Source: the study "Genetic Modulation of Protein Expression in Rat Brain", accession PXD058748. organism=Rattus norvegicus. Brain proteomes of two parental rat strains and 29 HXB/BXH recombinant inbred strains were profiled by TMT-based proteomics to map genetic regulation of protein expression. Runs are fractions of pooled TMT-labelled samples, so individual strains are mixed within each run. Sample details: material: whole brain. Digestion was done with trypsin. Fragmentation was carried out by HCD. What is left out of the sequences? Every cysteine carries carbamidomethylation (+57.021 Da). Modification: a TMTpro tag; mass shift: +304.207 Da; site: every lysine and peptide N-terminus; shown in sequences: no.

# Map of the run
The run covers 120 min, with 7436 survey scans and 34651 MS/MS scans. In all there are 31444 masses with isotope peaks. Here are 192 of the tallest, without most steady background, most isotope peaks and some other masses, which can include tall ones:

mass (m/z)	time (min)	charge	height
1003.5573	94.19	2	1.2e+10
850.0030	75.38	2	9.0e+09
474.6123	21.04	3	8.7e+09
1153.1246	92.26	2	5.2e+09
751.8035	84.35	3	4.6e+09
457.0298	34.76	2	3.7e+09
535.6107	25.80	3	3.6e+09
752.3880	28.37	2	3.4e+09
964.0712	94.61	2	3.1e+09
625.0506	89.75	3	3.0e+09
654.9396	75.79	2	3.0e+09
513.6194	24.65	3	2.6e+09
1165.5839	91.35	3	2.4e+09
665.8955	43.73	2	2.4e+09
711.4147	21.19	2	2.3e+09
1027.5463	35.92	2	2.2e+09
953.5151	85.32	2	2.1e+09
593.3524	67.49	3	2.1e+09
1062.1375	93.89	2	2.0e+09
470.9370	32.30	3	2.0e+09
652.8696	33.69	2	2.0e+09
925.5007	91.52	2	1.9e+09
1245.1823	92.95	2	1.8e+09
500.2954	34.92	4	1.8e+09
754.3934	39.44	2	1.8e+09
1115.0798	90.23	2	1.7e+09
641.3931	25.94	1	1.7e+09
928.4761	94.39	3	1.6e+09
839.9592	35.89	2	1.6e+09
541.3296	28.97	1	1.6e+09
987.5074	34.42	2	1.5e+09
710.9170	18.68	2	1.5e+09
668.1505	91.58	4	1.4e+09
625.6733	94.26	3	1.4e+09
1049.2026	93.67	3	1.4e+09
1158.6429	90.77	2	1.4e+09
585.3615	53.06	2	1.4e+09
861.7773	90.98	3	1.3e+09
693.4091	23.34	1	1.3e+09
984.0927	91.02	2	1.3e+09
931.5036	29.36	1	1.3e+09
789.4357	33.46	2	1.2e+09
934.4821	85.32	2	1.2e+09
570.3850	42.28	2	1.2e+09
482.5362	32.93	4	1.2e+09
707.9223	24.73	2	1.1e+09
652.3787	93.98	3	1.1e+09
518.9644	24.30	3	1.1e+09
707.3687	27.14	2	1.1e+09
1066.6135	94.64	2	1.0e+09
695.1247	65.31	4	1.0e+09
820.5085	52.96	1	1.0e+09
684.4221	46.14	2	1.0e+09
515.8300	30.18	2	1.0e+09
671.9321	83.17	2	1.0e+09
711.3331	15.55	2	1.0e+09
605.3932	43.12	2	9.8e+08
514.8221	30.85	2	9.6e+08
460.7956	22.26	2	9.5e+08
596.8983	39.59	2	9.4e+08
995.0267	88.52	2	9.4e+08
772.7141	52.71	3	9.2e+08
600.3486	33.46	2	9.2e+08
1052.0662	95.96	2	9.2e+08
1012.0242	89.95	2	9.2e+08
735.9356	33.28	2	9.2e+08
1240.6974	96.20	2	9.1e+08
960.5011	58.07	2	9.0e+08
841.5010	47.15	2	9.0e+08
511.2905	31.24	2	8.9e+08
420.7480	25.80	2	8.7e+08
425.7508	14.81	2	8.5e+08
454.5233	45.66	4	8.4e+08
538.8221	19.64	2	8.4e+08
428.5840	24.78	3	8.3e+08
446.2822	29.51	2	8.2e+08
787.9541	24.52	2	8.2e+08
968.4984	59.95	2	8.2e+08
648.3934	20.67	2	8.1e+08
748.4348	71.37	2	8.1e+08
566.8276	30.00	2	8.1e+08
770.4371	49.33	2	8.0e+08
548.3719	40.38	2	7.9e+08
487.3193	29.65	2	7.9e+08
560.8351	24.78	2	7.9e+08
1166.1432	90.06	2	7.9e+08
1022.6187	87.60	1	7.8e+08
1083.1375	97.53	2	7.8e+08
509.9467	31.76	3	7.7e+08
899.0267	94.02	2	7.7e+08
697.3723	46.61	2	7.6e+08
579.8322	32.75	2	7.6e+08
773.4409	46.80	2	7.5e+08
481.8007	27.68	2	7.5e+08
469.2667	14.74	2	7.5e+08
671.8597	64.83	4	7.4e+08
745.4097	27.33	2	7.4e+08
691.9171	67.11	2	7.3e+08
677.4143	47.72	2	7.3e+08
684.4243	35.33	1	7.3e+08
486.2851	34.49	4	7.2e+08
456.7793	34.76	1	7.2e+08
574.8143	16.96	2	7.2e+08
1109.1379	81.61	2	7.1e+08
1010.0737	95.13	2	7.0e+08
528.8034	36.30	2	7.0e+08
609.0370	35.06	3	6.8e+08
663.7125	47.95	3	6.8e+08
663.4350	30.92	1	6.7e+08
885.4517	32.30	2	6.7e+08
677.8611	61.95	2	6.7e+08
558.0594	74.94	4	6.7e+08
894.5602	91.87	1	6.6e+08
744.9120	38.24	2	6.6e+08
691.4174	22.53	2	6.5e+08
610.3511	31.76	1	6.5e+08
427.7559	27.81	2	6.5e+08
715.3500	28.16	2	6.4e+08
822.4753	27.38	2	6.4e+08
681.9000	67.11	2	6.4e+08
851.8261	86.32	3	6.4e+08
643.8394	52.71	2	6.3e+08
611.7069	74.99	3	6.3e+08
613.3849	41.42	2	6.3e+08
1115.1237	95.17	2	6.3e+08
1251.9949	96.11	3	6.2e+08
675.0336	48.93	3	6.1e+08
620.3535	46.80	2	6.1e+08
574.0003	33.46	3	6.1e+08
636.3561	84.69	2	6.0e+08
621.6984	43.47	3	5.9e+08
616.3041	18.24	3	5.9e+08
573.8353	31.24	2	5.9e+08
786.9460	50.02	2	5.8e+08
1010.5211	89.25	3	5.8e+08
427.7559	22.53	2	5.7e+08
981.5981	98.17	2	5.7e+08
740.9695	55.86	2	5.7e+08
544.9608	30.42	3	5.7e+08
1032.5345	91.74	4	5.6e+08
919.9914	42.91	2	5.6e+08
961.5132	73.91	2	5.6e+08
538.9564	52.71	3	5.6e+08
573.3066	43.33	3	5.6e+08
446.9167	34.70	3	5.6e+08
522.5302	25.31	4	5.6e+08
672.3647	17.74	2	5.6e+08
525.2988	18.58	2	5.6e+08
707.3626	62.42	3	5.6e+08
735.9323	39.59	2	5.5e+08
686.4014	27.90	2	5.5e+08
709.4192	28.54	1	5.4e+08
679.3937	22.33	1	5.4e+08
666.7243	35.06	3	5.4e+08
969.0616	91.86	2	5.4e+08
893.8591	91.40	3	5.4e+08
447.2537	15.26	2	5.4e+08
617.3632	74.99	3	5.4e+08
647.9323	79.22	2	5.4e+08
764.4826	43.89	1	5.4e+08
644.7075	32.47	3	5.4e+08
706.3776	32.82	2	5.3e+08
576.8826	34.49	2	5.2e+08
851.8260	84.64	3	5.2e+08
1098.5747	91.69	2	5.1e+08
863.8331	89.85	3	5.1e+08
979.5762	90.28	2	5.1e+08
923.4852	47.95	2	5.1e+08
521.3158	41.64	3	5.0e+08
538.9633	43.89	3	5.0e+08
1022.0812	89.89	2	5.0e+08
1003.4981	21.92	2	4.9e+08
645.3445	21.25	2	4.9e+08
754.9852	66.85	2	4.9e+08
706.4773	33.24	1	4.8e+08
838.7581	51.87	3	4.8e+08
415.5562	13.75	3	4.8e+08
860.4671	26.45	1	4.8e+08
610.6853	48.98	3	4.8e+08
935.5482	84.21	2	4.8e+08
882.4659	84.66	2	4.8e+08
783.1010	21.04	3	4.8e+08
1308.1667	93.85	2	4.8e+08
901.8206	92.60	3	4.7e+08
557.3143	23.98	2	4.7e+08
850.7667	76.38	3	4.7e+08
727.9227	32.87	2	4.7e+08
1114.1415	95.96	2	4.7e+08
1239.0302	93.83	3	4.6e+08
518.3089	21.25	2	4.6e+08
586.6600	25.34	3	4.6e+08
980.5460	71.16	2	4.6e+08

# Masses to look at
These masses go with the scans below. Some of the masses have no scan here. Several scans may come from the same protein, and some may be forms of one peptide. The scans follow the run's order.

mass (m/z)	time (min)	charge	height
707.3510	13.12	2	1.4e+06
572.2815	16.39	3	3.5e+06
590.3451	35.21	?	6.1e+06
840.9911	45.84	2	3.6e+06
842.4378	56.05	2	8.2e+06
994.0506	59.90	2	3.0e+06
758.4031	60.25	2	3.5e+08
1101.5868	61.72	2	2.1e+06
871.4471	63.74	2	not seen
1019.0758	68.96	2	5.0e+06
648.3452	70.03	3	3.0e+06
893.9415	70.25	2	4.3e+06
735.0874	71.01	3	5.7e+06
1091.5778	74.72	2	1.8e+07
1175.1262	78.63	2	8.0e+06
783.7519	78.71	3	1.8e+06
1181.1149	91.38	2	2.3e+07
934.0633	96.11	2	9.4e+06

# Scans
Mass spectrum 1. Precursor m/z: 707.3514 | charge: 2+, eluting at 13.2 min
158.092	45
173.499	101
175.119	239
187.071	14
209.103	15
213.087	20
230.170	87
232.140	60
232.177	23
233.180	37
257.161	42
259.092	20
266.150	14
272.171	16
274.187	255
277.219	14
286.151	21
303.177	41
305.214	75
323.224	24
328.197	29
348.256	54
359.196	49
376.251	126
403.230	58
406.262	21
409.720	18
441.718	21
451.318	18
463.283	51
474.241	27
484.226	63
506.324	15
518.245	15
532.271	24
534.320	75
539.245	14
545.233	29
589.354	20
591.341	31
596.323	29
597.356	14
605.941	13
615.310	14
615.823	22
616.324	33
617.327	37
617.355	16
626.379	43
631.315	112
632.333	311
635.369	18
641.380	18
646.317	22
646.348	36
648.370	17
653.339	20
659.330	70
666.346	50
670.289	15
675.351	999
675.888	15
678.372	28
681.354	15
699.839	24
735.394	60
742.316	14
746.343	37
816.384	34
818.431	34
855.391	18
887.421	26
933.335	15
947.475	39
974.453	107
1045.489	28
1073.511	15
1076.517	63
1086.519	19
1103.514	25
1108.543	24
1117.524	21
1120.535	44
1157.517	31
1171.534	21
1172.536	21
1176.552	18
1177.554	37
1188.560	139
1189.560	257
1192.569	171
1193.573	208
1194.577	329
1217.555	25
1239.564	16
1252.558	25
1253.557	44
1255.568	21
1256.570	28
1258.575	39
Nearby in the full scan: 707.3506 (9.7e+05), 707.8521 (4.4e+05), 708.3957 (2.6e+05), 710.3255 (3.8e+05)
Peptide call: ASAGSGM[+15.9949]EEVR (confidence 99%)
From: Transmembrane protein 47 (Tmem47, A6IPU9)
Peak assignments:
y1-NH3: 158.092
y1: 175.119
y2-NH3: 257.161
y2: 274.187
tag ion: 305.214
a1: 348.256
b1: 376.251
y3: 403.230
b2: 463.283
a3: 506.324
y4: 532.271
b3: 534.320
b4: 591.341
y5-CH4SO: 615.310
prec-CH4SO²⁺: 675.351
b5: 678.372
b6: 735.394
y8-CH4SO: 816.384
b7-CH4SO: 818.431
y9-CH4SO: 887.421
b8-CH4SO: 947.475
y10-CH4SO: 974.453
b9-CH4SO: 1076.517

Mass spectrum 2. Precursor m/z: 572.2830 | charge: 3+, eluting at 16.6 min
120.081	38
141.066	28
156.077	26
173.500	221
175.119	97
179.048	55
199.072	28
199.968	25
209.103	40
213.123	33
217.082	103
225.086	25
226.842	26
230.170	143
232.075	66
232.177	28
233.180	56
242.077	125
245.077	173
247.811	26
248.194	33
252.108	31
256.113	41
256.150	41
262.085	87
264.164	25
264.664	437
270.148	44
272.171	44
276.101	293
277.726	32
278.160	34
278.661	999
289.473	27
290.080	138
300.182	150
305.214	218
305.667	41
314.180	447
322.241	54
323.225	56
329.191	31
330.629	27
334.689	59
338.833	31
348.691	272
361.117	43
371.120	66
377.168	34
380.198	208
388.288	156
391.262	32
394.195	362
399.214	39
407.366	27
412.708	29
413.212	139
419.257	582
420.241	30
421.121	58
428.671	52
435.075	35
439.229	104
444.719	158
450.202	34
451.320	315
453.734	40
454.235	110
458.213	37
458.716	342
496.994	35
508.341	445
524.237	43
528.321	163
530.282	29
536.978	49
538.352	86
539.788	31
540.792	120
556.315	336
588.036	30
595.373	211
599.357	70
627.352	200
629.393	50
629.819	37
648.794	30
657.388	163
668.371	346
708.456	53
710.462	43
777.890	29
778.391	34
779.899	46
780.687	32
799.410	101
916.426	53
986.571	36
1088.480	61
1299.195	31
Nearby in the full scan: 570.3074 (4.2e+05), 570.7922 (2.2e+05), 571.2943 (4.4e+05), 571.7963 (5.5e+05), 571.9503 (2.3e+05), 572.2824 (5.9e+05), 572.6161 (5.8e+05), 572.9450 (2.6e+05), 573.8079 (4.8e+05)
Peptide call: NHACEMCGK (confidence 99%)
From: MYC associated zinc finger protein (Maz, A0A8I5YBK6)
Peak assignments:
HA internal: 209.103
AC internal: 232.075
CE-CO internal: 262.085
b2-NH3²⁺: 270.148
b2²⁺: 278.661
CE internal: 290.080
tag ion: 305.214
b3-NH3²⁺: 305.667
b3²⁺: 314.180
y3²⁺: 334.689
ACE internal: 361.117
a1: 391.262
b4²⁺: 394.195
b1: 419.257
CEM internal: 421.121
b5-NH3²⁺: 450.202
y1: 451.320
b5²⁺: 458.716
y2: 508.341
b6²⁺: 524.237
a2: 528.321
b2: 556.315
a3: 599.357
b3: 627.352
y8²⁺: 648.794
y3: 668.371
y4: 799.410
b5: 916.426
y6: 1088.480

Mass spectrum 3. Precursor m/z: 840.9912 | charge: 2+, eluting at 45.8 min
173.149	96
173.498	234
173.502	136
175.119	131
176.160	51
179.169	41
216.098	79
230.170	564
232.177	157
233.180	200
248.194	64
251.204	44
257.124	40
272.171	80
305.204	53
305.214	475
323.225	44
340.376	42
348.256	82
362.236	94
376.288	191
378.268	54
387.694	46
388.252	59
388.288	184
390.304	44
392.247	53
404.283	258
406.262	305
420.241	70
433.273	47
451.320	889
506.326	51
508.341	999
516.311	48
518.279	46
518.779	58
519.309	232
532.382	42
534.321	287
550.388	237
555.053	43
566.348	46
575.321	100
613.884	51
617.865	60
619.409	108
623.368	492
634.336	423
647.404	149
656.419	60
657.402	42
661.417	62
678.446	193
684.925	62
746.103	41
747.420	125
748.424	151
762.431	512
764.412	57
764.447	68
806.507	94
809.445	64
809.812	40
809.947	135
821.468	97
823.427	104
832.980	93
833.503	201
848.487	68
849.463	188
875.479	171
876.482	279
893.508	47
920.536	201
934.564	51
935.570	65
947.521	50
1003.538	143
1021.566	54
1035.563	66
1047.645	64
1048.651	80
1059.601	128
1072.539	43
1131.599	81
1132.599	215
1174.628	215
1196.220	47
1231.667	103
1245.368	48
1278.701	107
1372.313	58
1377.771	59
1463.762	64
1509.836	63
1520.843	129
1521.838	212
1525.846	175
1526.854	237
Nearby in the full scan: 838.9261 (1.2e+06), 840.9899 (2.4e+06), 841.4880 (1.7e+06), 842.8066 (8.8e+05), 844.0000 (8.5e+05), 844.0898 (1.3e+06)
Peptide call: VDDLQQQVK (confidence 99%)
From: Golgin subfamily A member 5 (Golga5, Q3ZU82)
Peak assignments:
tag ion: 305.214
a1: 376.288
b1: 404.283
y1: 451.320
b2: 519.309
y2: 550.388
b3: 634.336
y3-NH3: 661.417
y3: 678.446
b4: 747.420
y4: 806.507
b5: 875.479
y5: 934.564
b6: 1003.538
y6: 1047.645
y6 iso1: 1048.651
b7: 1131.599

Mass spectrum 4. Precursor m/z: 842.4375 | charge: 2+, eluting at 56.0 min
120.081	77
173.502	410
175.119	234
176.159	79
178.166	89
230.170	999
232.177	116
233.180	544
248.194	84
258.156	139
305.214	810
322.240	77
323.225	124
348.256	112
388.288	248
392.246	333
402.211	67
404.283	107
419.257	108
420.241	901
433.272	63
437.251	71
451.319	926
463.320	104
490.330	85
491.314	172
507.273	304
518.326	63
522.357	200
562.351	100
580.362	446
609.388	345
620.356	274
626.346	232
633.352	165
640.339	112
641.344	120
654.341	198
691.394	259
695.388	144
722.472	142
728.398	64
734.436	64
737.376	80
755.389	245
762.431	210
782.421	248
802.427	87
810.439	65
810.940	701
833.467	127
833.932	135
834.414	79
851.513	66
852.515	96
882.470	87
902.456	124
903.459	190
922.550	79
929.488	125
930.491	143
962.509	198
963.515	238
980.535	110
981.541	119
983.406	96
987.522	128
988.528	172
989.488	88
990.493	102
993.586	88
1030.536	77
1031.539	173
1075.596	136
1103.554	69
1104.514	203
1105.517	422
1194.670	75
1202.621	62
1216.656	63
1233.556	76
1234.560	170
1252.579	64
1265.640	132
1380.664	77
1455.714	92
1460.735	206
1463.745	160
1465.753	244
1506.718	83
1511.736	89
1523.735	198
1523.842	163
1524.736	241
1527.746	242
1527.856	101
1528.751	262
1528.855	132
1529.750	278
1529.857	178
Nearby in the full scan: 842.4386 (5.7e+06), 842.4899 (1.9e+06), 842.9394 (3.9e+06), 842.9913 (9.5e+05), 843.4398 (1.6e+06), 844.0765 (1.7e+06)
Peptide call: DSFTFSDEK (confidence 99%)
From: Regulator of cell cycle RGCC (Rgcc, Q9Z2P4)
Peak assignments:
F immonium: 120.081
tag ion: 305.214
a1: 392.246
b1: 420.241
y1: 451.319
b2: 507.273
y2-H2O: 562.351
y2: 580.362
a3: 626.346
b3: 654.341
y3: 695.388
b4-H2O: 737.376
b4: 755.389
y4: 782.421
prec-NH3²⁺: 833.932
b5: 902.456
y5: 929.488
y5 iso1: 930.491
b6: 989.488
b6 iso1: 990.493
y6: 1030.536
b7: 1104.514
b8: 1233.556
Further peaks fit a co-eluting peptide: SVEAAAELSAK, 2+, precursor 842.49. Ions: b2 491.314, y2 522.357, y3 609.388, b3 620.356, b4 691.394, y4 722.472, b5 762.431, b6 833.467, y5 851.513, y6 922.550, b7 962.509, y7 993.586, b8 1075.596

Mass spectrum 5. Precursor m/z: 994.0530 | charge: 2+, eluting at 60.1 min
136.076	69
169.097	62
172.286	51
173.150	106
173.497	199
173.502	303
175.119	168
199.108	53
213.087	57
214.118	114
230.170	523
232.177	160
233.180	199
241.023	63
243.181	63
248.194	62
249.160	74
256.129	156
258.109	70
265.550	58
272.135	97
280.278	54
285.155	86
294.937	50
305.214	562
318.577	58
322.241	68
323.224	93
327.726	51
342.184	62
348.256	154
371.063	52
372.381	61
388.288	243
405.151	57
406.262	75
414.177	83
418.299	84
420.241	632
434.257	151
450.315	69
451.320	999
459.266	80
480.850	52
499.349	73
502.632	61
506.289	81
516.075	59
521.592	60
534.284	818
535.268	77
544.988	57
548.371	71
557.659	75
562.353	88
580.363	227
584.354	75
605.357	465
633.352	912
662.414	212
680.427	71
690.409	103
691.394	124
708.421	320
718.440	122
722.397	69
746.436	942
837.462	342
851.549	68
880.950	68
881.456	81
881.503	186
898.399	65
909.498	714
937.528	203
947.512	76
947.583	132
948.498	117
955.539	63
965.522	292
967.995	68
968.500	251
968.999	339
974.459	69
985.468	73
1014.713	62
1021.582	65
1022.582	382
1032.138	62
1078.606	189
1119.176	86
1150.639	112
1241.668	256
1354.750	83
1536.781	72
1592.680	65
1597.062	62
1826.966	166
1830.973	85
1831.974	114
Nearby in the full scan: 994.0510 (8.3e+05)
Peptide call: DNVLYLQEQEK (confidence 99%)
From: ubiquitinyl hydrolase 1 (Usp35, F1M8S4)
Peak assignments:
Y immonium: 136.076
NV internal: 214.118
QE internal: 258.109
tag ion: 305.214
b1: 420.241
y1: 451.320
a2: 506.289
b2: 534.284
y2-H2O: 562.353
y2: 580.363
a3: 605.357
b3: 633.352
y3-H2O: 690.409
y3-NH3: 691.394
y3: 708.421
a4: 718.440
b4: 746.436
y4: 837.462
a5: 881.503
b5: 909.498
y5-H2O: 947.512
y5-NH3: 948.498
y5: 965.522
b6: 1022.582
y6: 1078.606
b7: 1150.639
y7: 1241.668
y8: 1354.750
b10: 1536.781

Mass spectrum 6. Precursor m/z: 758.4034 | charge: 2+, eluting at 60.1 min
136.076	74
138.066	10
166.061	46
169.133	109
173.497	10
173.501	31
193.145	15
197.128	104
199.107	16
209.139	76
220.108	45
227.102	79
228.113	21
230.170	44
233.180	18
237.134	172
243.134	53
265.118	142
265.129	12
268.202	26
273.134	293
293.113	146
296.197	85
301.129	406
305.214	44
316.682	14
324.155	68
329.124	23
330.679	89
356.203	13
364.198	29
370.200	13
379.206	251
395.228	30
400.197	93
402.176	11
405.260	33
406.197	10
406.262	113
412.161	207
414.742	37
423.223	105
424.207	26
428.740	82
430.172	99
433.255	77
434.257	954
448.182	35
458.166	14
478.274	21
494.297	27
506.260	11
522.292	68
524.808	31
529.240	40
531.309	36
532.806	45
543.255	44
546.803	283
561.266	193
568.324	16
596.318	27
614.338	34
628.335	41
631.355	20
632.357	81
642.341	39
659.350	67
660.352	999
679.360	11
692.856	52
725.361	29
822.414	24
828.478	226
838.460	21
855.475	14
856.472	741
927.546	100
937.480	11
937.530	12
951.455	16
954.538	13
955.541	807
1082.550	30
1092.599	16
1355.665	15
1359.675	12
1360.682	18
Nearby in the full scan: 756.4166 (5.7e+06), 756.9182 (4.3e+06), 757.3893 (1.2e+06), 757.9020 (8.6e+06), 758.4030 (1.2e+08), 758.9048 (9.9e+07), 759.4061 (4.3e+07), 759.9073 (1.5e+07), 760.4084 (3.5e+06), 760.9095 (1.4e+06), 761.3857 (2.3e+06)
Peptide call: EPEPVVHYEI (confidence 99%)
From: NADH dehydrogenase [ubiquinone] 1 beta subcomplex subunit 8, mitochondrial (Ndufb8, B2RYS8)
Peak assignments:
Y immonium: 136.076
PV-CO internal: 169.133
PV internal: 197.128
PE-CO internal: 199.107
VH-CO internal: 209.139
PE internal: 227.102
VH internal: 237.134
y2-H2O: 243.134
YE-CO internal: 265.118
HY-CO internal: 273.134
YE internal: 293.113
PVV internal: 296.197
HY internal: 301.129
tag ion: 305.214
PEP internal: 324.155
VHY internal: 400.197
y3-H2O: 406.197
a1: 406.262
HYE-H2O internal: 412.161
PEPV internal: 423.223
y3: 424.207
HYE internal: 430.172
PVVH internal: 433.255
b1: 434.257
PEPVV internal: 522.292
VHYE internal: 529.240
b2: 531.309
y4-H2O: 543.255
b7²⁺: 546.803
y4: 561.266
PVVHY internal: 596.318
b8²⁺: 628.335
a3: 632.357
b3-H2O: 642.341
PEPVVH internal: 659.350
b3: 660.352
b9²⁺: 692.856
PVVHYE internal: 725.361
a5: 828.478
b5-H2O: 838.460
b5: 856.472
a6: 927.546
b6-H2O: 937.530
b6: 955.541
y9: 1082.550
b7: 1092.599

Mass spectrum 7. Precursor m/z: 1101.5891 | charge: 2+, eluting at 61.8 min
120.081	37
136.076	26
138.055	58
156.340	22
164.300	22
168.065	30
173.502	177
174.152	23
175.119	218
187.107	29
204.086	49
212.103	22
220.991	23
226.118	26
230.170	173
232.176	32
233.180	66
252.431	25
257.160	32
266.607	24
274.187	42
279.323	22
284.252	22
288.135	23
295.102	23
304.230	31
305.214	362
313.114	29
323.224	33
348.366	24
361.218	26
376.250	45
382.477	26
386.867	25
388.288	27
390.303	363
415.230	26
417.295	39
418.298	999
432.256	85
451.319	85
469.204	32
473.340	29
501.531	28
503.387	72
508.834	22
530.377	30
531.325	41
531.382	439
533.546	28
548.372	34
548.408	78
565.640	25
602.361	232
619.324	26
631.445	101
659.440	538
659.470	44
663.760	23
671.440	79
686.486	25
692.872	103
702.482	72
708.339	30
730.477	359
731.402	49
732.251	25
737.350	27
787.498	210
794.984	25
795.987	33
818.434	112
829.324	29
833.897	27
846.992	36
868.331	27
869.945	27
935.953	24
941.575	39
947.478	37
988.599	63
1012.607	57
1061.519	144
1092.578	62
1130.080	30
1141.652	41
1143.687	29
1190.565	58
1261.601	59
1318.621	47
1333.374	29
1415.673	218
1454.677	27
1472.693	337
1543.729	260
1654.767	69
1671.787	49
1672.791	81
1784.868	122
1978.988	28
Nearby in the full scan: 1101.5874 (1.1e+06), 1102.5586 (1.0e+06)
Peptide call: LLQAGPGAENESEAVASVR (confidence 99%)
From: RCG19957 (Mfsd4b4, A6KIH2)
Peak assignments:
y1: 175.119
SV internal: 187.107
GPG internal: 212.103
AGP internal: 226.118
y2-NH3: 257.160
y2: 274.187
tag ion: 305.214
y3: 361.218
a1: 390.303
y4-NH3: 415.230
b1: 418.298
y4: 432.256
PGAEN internal: 469.204
a2: 503.387
y5: 531.325
b2: 531.382
y6: 602.361
a3: 631.445
b3: 659.440
a4: 702.482
y14²⁺: 708.339
b4: 730.477
y7: 731.402
b5: 787.498
y8: 818.434
b7: 941.575
y9: 947.478
b8: 1012.607
y10: 1061.519
prec-H2O²⁺: 1092.578
b9: 1141.652
y11: 1190.565
y12: 1261.601
y13: 1318.621
y14: 1415.673
y15-H2O: 1454.677
y15: 1472.693
y16: 1543.729
y17-NH3: 1654.767
y17: 1671.787
y17 iso1: 1672.791
y18: 1784.868

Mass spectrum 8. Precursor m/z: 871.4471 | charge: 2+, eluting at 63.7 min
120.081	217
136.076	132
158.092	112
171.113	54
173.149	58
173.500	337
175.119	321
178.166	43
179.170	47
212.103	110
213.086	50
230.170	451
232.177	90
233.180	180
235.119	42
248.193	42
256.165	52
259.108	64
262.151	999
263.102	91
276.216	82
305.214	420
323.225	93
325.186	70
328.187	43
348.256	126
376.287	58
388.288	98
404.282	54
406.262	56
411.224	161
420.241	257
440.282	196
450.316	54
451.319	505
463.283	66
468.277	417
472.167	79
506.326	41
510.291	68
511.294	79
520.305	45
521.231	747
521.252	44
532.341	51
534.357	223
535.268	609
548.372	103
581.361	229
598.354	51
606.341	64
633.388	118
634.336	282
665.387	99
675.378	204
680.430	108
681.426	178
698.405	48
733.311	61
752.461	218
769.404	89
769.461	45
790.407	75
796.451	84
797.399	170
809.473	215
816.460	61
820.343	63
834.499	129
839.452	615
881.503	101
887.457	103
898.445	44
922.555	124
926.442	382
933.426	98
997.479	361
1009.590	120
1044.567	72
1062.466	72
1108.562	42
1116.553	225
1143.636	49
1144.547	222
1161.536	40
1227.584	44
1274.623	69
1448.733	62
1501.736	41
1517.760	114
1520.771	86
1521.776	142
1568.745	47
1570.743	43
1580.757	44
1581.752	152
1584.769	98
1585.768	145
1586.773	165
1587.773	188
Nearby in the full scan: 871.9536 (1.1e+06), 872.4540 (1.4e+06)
Peptide call: DDVYEAFM[+15.9949]K (confidence 99%)
From: WW domain-binding protein 11 (Wbp11, Q5PQQ2)
Peak assignments:
F immonium: 120.081
Y immonium: 136.076
tag ion: 305.214
b1: 420.241
y1: 451.319
y2-CH4SO: 534.357
b2: 535.268
y2: 598.354
a3: 606.341
b3: 634.336
y3-CH4SO: 681.426
y4-CH4SO: 752.461
a4: 769.404
b4: 797.399
y4: 816.460
prec-CH4SO²⁺: 839.452
y5-CH4SO: 881.503
a5: 898.445
b5: 926.442
b6: 997.479
y6-CH4SO: 1044.567
y6: 1108.562
a7: 1116.553
y7-CH4SO: 1143.636
b7: 1144.547
b8-CH4SO: 1227.584

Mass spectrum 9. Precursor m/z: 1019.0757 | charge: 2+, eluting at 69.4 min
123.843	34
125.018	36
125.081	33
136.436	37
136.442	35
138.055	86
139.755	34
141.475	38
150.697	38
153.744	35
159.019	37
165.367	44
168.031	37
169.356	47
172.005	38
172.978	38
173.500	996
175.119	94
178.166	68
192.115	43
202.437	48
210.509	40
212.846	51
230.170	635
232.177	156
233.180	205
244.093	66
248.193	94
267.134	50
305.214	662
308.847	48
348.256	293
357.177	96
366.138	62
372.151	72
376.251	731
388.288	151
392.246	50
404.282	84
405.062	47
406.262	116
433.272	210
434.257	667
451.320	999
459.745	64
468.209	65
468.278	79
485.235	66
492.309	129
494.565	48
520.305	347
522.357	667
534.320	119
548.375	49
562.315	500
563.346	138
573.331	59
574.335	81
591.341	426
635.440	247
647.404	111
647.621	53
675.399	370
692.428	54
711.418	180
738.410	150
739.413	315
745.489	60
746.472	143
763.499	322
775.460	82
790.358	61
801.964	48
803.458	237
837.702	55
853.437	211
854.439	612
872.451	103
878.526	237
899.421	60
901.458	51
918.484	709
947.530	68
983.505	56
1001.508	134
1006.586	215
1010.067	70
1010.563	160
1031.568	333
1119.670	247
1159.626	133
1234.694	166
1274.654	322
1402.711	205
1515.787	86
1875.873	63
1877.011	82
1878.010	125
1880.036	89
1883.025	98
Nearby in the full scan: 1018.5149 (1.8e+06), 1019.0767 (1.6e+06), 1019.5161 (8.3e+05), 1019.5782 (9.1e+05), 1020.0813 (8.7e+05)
Peptide call: EQLQDLQDQIAK (confidence 99%)
From: Golgin subfamily A member 5 (Golga5, Q3ZU82)
Peak assignments:
QD internal: 244.093
tag ion: 305.214
LQD internal: 357.177
QDQ internal: 372.151
a1: 406.262
b1: 434.257
y1: 451.320
QLQD internal: 485.235
y2: 522.357
a2: 534.320
b2: 562.315
y3: 635.440
a3: 647.404
b3: 675.399
y4-H2O: 745.489
y4-NH3: 746.472
y4: 763.499
a4: 775.460
b4: 803.458
y5: 878.526
b5-NH3: 901.458
b5: 918.484
y6: 1006.586
prec-H2O²⁺: 1010.067
prec-NH3²⁺: 1010.563
b6: 1031.568
y7: 1119.670
b7: 1159.626
y8: 1234.694
b8: 1274.654
b9: 1402.711
b10: 1515.787

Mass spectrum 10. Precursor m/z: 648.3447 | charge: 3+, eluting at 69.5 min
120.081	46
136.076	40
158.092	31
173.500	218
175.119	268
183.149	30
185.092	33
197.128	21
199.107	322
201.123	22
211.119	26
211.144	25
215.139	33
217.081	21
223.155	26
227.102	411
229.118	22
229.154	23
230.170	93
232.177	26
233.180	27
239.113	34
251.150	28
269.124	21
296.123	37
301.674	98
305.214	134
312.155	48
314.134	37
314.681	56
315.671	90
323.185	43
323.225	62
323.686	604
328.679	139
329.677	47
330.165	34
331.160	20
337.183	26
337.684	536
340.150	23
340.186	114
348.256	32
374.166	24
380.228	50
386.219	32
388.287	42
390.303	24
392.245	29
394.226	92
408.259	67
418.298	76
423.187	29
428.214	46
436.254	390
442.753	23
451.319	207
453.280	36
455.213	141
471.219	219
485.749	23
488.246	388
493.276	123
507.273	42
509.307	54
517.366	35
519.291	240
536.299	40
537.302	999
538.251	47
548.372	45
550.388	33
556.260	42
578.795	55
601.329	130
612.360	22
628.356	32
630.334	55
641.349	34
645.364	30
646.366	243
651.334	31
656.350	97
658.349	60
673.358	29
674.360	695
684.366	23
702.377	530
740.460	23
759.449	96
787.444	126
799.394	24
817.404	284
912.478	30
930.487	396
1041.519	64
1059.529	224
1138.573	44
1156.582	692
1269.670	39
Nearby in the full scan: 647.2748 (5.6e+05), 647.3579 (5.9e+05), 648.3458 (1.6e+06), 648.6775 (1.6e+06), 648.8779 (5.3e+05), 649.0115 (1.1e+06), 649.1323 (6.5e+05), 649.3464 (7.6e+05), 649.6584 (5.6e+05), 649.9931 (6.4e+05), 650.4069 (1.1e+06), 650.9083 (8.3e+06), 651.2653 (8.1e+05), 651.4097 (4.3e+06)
Peptide call: MTHLPELDTLPSER (confidence 99%)
From: SEC24 homolog B, COPII coat complex component (Sec24b, A0ABK0LR69)
Peak assignments:
y1-NH3: 158.092
y1: 175.119
LP-CO internal: 183.149
PS internal: 185.092
TL-H2O internal: 197.128
PE-CO internal: 199.107
LD-CO internal: 201.123
TH-CO internal: 211.119
LP internal: 211.144
TL internal: 215.139
DT internal: 217.081
HL-CO internal: 223.155
PE internal: 227.102
LD internal: 229.118
TH internal: 239.113
HL internal: 251.150
PSE-H2O internal: 296.123
tag ion: 305.214
LDT-H2O internal: 312.155
PSE internal: 314.134
b3-H2O²⁺: 328.679
LDT internal: 330.165
b3²⁺: 337.684
LPE internal: 340.186
y3-NH3: 374.166
b4²⁺: 394.226
a1: 408.259
b1: 436.254
b5²⁺: 442.753
PELD internal: 455.213
y4-NH3: 471.219
y4: 488.246
b6²⁺: 507.273
a2: 509.307
b2-H2O: 519.291
b2: 537.302
PELDT internal: 556.260
y10²⁺: 578.795
y5: 601.329
a3: 646.366
b3-H2O: 656.350
b3: 674.360
y6-H2O: 684.366
y6: 702.377
a4: 759.449
b4: 787.444
y7-H2O: 799.394
y7: 817.404
y8-H2O: 912.478
y8: 930.487
y9-H2O: 1041.519
y9: 1059.529
y10-H2O: 1138.573
y10: 1156.582
y11: 1269.670

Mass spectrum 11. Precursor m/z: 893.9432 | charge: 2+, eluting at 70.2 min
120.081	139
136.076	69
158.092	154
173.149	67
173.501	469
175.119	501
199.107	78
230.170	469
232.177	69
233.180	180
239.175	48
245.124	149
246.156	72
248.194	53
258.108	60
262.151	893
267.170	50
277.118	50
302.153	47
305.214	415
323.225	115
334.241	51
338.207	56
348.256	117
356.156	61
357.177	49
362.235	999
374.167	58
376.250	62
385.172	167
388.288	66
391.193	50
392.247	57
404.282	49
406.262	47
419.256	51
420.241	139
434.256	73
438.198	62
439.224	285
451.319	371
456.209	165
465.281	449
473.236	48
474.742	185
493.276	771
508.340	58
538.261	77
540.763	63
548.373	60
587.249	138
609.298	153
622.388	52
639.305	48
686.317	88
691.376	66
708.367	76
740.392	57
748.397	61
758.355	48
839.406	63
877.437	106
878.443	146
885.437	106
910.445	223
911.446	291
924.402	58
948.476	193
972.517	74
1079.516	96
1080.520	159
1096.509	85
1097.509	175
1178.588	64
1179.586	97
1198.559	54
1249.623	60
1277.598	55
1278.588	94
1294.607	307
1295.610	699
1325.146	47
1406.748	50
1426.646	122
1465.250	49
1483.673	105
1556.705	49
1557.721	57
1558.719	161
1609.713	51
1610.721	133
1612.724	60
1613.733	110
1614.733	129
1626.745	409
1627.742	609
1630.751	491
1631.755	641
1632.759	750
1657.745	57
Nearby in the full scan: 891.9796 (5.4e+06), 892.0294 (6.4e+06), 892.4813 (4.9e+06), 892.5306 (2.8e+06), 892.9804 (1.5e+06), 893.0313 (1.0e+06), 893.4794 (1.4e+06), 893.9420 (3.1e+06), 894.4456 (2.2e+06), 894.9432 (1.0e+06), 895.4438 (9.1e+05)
Peptide call: GMPTGEAMVAFESR (confidence 99%)
From: RNA-binding protein 12 (Rbm12, A0A9K3Y8G9)
Peak assignments:
F immonium: 120.081
y1-NH3: 158.092
y1: 175.119
y2-NH3: 245.124
GEA internal: 258.108
y2: 262.151
AMV internal: 302.153
tag ion: 305.214
a1: 334.241
b1: 362.235
y3-NH3: 374.167
PTGE internal: 385.172
y3: 391.193
PTGEA internal: 456.209
a2: 465.281
b2: 493.276
y4: 538.261
PTGEAM internal: 587.249
y5: 609.298
b4: 691.376
y6: 708.367
b5: 748.397
y7: 839.406
b6: 877.437
prec-NH3²⁺: 885.437
y8: 910.445
b7: 948.476
b8: 1079.516
y10: 1096.509
b9: 1178.588
b10: 1249.623
y12: 1294.607

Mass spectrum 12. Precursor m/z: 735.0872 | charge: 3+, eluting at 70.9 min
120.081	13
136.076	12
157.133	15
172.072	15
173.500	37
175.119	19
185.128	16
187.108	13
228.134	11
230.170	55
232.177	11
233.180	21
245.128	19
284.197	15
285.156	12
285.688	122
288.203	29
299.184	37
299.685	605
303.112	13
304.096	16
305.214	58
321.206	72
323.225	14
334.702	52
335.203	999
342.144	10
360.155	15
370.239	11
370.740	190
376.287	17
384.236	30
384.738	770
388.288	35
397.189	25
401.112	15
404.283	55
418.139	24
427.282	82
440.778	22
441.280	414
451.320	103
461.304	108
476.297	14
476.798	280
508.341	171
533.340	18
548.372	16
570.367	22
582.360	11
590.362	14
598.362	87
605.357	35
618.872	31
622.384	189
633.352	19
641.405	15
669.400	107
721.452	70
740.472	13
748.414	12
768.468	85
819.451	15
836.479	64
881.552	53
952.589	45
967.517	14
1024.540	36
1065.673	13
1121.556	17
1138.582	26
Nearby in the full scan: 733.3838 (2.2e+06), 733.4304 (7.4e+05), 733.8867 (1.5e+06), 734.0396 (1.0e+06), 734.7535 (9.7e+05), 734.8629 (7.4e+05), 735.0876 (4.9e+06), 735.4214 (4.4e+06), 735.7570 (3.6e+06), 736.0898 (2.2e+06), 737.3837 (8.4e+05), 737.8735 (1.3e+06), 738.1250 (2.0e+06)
Peptide call: VGHAVLAINGMDVNGK (confidence 99%)
From: Trafficking protein particle complex subunit 4 (Trappc4, Q69BT7)
Peak assignments:
LA-CO internal: 157.133
NG internal: 172.072
LA internal: 185.128
IN internal: 228.134
AVL internal: 284.197
ING internal: 285.156
b3²⁺: 299.685
NGM internal: 303.112
GMD internal: 304.096
tag ion: 305.214
b4²⁺: 335.203
a1: 376.287
b5²⁺: 384.738
b1: 404.283
NGMD internal: 418.139
b6²⁺: 441.280
y1: 451.320
b2: 461.304
b7²⁺: 476.798
y2: 508.341
b8²⁺: 533.340
a3: 570.367
b9²⁺: 590.362
b3: 598.362
y3-NH3: 605.357
b10²⁺: 618.872
y3: 622.384
a4: 641.405
b4: 669.400
y4: 721.452
a5: 740.472
b5: 768.468
y5-NH3: 819.451
y5: 836.479
b6: 881.552
b7: 952.589
y6: 967.517
y7: 1024.540
b8: 1065.673
y8-NH3: 1121.556
y8: 1138.582

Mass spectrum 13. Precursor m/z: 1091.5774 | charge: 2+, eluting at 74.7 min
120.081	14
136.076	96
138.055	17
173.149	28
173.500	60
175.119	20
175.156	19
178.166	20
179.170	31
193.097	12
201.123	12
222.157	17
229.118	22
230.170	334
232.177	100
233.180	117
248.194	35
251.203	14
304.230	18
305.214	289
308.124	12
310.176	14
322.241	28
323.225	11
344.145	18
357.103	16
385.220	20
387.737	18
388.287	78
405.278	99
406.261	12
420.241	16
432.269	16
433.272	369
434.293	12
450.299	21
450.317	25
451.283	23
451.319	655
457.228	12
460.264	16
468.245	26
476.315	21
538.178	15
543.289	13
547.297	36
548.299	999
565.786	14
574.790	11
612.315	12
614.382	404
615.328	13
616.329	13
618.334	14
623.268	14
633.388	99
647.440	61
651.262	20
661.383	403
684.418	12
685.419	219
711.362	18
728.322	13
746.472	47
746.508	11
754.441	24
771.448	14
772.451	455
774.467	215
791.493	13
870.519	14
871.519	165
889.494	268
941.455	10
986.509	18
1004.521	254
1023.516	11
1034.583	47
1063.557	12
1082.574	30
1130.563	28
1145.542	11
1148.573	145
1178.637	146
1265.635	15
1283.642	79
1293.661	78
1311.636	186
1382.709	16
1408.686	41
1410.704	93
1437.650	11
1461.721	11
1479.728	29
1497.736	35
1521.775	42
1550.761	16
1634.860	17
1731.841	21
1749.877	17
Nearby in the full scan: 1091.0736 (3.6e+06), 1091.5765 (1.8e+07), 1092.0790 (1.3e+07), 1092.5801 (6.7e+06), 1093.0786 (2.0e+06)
Peptide call: QDILDDSGYVSAYK (confidence 99%)
From: Tubulin polymerization-promoting protein family member 3 (Tppp3, Q5PPN5)
Peak assignments:
Y immonium: 136.076
DI-CO internal: 201.123
DI internal: 229.118
tag ion: 305.214
SGY internal: 308.124
LDD internal: 344.145
a1: 405.278
b1: 433.272
y1-NH3: 434.293
y1: 451.319
DILD internal: 457.228
b2: 548.299
y2: 614.382
a3: 633.388
b3: 661.383
y3: 685.419
a4: 746.472
y4-H2O: 754.441
y4: 772.451
b4: 774.467
y5: 871.519
b5: 889.494
b6-H2O: 986.509
b6: 1004.521
y6: 1034.583
prec-H2O²⁺: 1082.574
b8-H2O: 1130.563
b8: 1148.573
y8: 1178.637
a9: 1283.642
y9: 1293.661
b9: 1311.636
a10: 1382.709
y10: 1408.686
b10: 1410.704
b11-H2O: 1479.728
b11: 1497.736
y11: 1521.775
b12-H2O: 1550.761
y12: 1634.860
b13: 1731.841
y13: 1749.877
Further peaks fit a co-eluting peptide: YNEETFGYEVPVK, 2+, precursor 1092.08. Ions: y3 647.440, b3 711.362, y4 746.508, b5 941.455, b7 1145.542, b9 1437.650

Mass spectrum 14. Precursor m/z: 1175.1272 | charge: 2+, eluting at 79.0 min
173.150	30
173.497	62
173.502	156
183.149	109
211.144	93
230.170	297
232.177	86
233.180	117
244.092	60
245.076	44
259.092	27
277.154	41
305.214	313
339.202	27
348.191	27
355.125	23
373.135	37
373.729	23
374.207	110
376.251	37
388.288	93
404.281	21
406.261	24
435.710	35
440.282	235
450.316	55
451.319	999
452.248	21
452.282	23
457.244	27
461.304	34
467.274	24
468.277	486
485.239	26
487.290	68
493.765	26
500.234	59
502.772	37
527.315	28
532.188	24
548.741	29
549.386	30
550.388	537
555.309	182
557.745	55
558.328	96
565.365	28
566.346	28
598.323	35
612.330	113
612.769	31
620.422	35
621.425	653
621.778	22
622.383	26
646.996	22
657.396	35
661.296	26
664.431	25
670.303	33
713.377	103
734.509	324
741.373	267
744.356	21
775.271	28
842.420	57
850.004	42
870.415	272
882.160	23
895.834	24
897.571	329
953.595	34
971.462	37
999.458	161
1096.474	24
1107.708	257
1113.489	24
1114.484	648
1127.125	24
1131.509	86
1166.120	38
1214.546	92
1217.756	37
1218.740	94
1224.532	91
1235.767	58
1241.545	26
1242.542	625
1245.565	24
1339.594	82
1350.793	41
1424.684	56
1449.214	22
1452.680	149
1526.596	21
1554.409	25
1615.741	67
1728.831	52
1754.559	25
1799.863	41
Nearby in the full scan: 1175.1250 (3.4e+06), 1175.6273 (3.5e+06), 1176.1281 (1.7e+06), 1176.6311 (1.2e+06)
Peptide call: YSGEEEDQPIYLAVK (confidence 99%)
From: Neudesin (Nenf, Q6IUR5)
Peak assignments:
PI-CO internal: 183.149
PI internal: 211.144
DQ internal: 244.092
ED internal: 245.076
EE internal: 259.092
IY internal: 277.154
tag ion: 305.214
QPI internal: 339.202
YLA internal: 348.191
EDQ-H2O internal: 355.125
EDQ internal: 373.135
PIY internal: 374.207
a1: 440.282
y1: 451.319
b1: 468.277
PIYL internal: 487.290
a2: 527.315
y2: 550.388
b2: 555.309
PIYLA internal: 558.328
b3: 612.330
y3: 621.425
PIYLAV internal: 657.396
a4: 713.377
y4: 734.509
b4: 741.373
a5: 842.420
b5: 870.415
y5: 897.571
a6: 971.462
b6: 999.458
b7-H2O: 1096.474
y7: 1107.708
b7: 1114.484
prec-H2O²⁺: 1166.120
a8: 1214.546
y8-NH3: 1218.740
b8-H2O: 1224.532
y8: 1235.767
b8: 1242.542
b9: 1339.594
y9: 1350.793
a10: 1424.684
b10: 1452.680
b11: 1615.741
b12: 1728.831
b13: 1799.863

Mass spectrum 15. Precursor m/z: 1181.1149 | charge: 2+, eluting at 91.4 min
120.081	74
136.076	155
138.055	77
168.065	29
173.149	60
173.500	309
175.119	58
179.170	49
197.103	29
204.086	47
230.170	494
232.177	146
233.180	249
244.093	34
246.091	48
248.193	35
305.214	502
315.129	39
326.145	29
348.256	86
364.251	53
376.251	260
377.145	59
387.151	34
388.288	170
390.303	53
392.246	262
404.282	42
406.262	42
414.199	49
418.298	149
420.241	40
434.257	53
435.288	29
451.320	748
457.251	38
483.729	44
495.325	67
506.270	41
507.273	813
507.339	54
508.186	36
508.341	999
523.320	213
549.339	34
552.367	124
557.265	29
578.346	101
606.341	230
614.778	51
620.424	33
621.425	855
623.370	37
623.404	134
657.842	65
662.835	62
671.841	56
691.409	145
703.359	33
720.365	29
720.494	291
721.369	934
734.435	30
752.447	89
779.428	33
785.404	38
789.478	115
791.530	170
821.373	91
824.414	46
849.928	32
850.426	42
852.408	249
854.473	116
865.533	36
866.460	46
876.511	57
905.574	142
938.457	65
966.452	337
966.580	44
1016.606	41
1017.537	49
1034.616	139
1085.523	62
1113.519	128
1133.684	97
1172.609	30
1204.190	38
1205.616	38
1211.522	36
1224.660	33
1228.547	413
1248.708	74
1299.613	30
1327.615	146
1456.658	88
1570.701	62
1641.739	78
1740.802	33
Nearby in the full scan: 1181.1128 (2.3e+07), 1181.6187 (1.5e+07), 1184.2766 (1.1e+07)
Peptide call: SDVDMNFDVENAVLGK (confidence 99%)
From: Coagulation factor XIII A chain (F13a1, O08619)
Peak assignments:
F immonium: 120.081
EN internal: 244.093
MN internal: 246.091
tag ion: 305.214
ENA internal: 315.129
a1: 364.251
NFD internal: 377.145
b1: 392.246
VENA internal: 414.199
y1: 451.320
b2: 507.273
DMNF internal: 508.186
y2: 508.341
a3: 578.346
b3: 606.341
y3: 621.425
b4-H2O: 703.359
y4: 720.494
b4: 721.369
y5: 791.530
a5: 824.414
b5: 852.408
y6: 905.574
a6: 938.457
b6: 966.452
y7-H2O: 1016.606
y7: 1034.616
a7: 1085.523
b7: 1113.519
y8: 1133.684
prec-NH3²⁺: 1172.609
b8-NH3: 1211.522
b8: 1228.547
y9: 1248.708
a9: 1299.613
b9: 1327.615
b10: 1456.658
b11: 1570.701
b12: 1641.739
b13: 1740.802

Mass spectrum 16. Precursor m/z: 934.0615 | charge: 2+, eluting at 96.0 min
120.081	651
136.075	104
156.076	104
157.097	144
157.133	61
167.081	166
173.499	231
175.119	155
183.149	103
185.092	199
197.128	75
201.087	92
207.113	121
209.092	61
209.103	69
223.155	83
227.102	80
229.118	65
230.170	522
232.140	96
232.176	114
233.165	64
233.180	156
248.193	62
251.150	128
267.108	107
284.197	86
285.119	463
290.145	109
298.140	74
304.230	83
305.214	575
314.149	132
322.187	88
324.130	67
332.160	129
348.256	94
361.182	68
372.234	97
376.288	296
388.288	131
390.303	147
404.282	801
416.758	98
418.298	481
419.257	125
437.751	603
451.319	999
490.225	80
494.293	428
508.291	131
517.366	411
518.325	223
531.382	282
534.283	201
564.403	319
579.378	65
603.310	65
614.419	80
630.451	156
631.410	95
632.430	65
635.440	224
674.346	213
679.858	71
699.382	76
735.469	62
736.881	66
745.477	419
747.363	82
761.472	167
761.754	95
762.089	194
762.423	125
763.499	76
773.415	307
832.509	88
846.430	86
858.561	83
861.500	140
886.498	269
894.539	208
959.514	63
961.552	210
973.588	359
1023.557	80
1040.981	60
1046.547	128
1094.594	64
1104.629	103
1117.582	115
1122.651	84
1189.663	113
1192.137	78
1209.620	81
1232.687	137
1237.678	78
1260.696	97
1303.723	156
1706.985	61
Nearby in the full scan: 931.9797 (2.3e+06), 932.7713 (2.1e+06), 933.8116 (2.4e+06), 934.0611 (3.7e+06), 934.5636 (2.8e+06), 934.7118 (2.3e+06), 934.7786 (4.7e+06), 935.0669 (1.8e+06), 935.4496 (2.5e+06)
Peptide call: VLLDLDMQAIK (confidence 99%)
From: Cholesterol transporter ABCA5 (Abca5, Q8CF82)
Peak assignments:
tag ion: 305.214
a1: 376.288
b1: 404.282
y1: 451.319
b2: 517.366
y2: 564.403
b3: 630.451
y3: 635.440
b4: 745.477
y4: 763.499
b5: 858.561
y5: 894.539
b6: 973.588
b7: 1104.629
y7: 1122.651
b8: 1232.687
y8: 1237.678
b9: 1303.723

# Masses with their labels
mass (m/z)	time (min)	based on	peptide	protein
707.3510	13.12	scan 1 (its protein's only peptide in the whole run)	ASAGSGM[+15.9949]EEVR	Tmem47 (rests on one peptide)
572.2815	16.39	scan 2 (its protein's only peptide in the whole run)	NHACEMCGK	Maz (rests on one peptide)
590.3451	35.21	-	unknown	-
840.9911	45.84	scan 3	VDDLQQQVK	Golga5
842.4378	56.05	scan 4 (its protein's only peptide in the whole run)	DSFTFSDEK	Rgcc (rests on one peptide)
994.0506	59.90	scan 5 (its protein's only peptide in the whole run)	DNVLYLQEQEK	Usp35 (rests on one peptide)
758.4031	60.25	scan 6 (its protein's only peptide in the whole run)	EPEPVVHYEI	Ndufb8 (rests on one peptide)
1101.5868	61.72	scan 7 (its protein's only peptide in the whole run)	LLQAGPGAENESEAVASVR	Mfsd4b4 (rests on one peptide)
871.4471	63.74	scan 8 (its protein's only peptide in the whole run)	DDVYEAFM[+15.9949]K	Wbp11 (rests on one peptide)
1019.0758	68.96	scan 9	EQLQDLQDQIAK	Golga5
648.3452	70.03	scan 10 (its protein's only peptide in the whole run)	MTHLPELDTLPSER	Sec24b (rests on one peptide)
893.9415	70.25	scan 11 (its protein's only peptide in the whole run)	GMPTGEAMVAFESR	Rbm12 (rests on one peptide)
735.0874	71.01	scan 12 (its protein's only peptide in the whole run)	VGHAVLAINGMDVNGK	Trappc4 (rests on one peptide)
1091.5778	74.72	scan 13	QDILDDSGYVSAYK	Tppp3
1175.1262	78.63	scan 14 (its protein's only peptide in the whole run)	YSGEEEDQPIYLAVK	Nenf (rests on one peptide)
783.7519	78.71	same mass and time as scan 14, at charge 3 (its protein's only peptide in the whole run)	YSGEEEDQPIYLAVK	Nenf (rests on one peptide)
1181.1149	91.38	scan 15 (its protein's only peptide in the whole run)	SDVDMNFDVENAVLGK	F13a1 (rests on one peptide)
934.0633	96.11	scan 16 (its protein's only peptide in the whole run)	VLLDLDMQAIK	Abca5 (rests on one peptide)

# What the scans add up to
- Scans 3 and 9: 2 peptides of Golgin subfamily A member 5 (Golga5, Q3ZU82). These scans cover residues 404-412 and 509-520 of its 728 residues.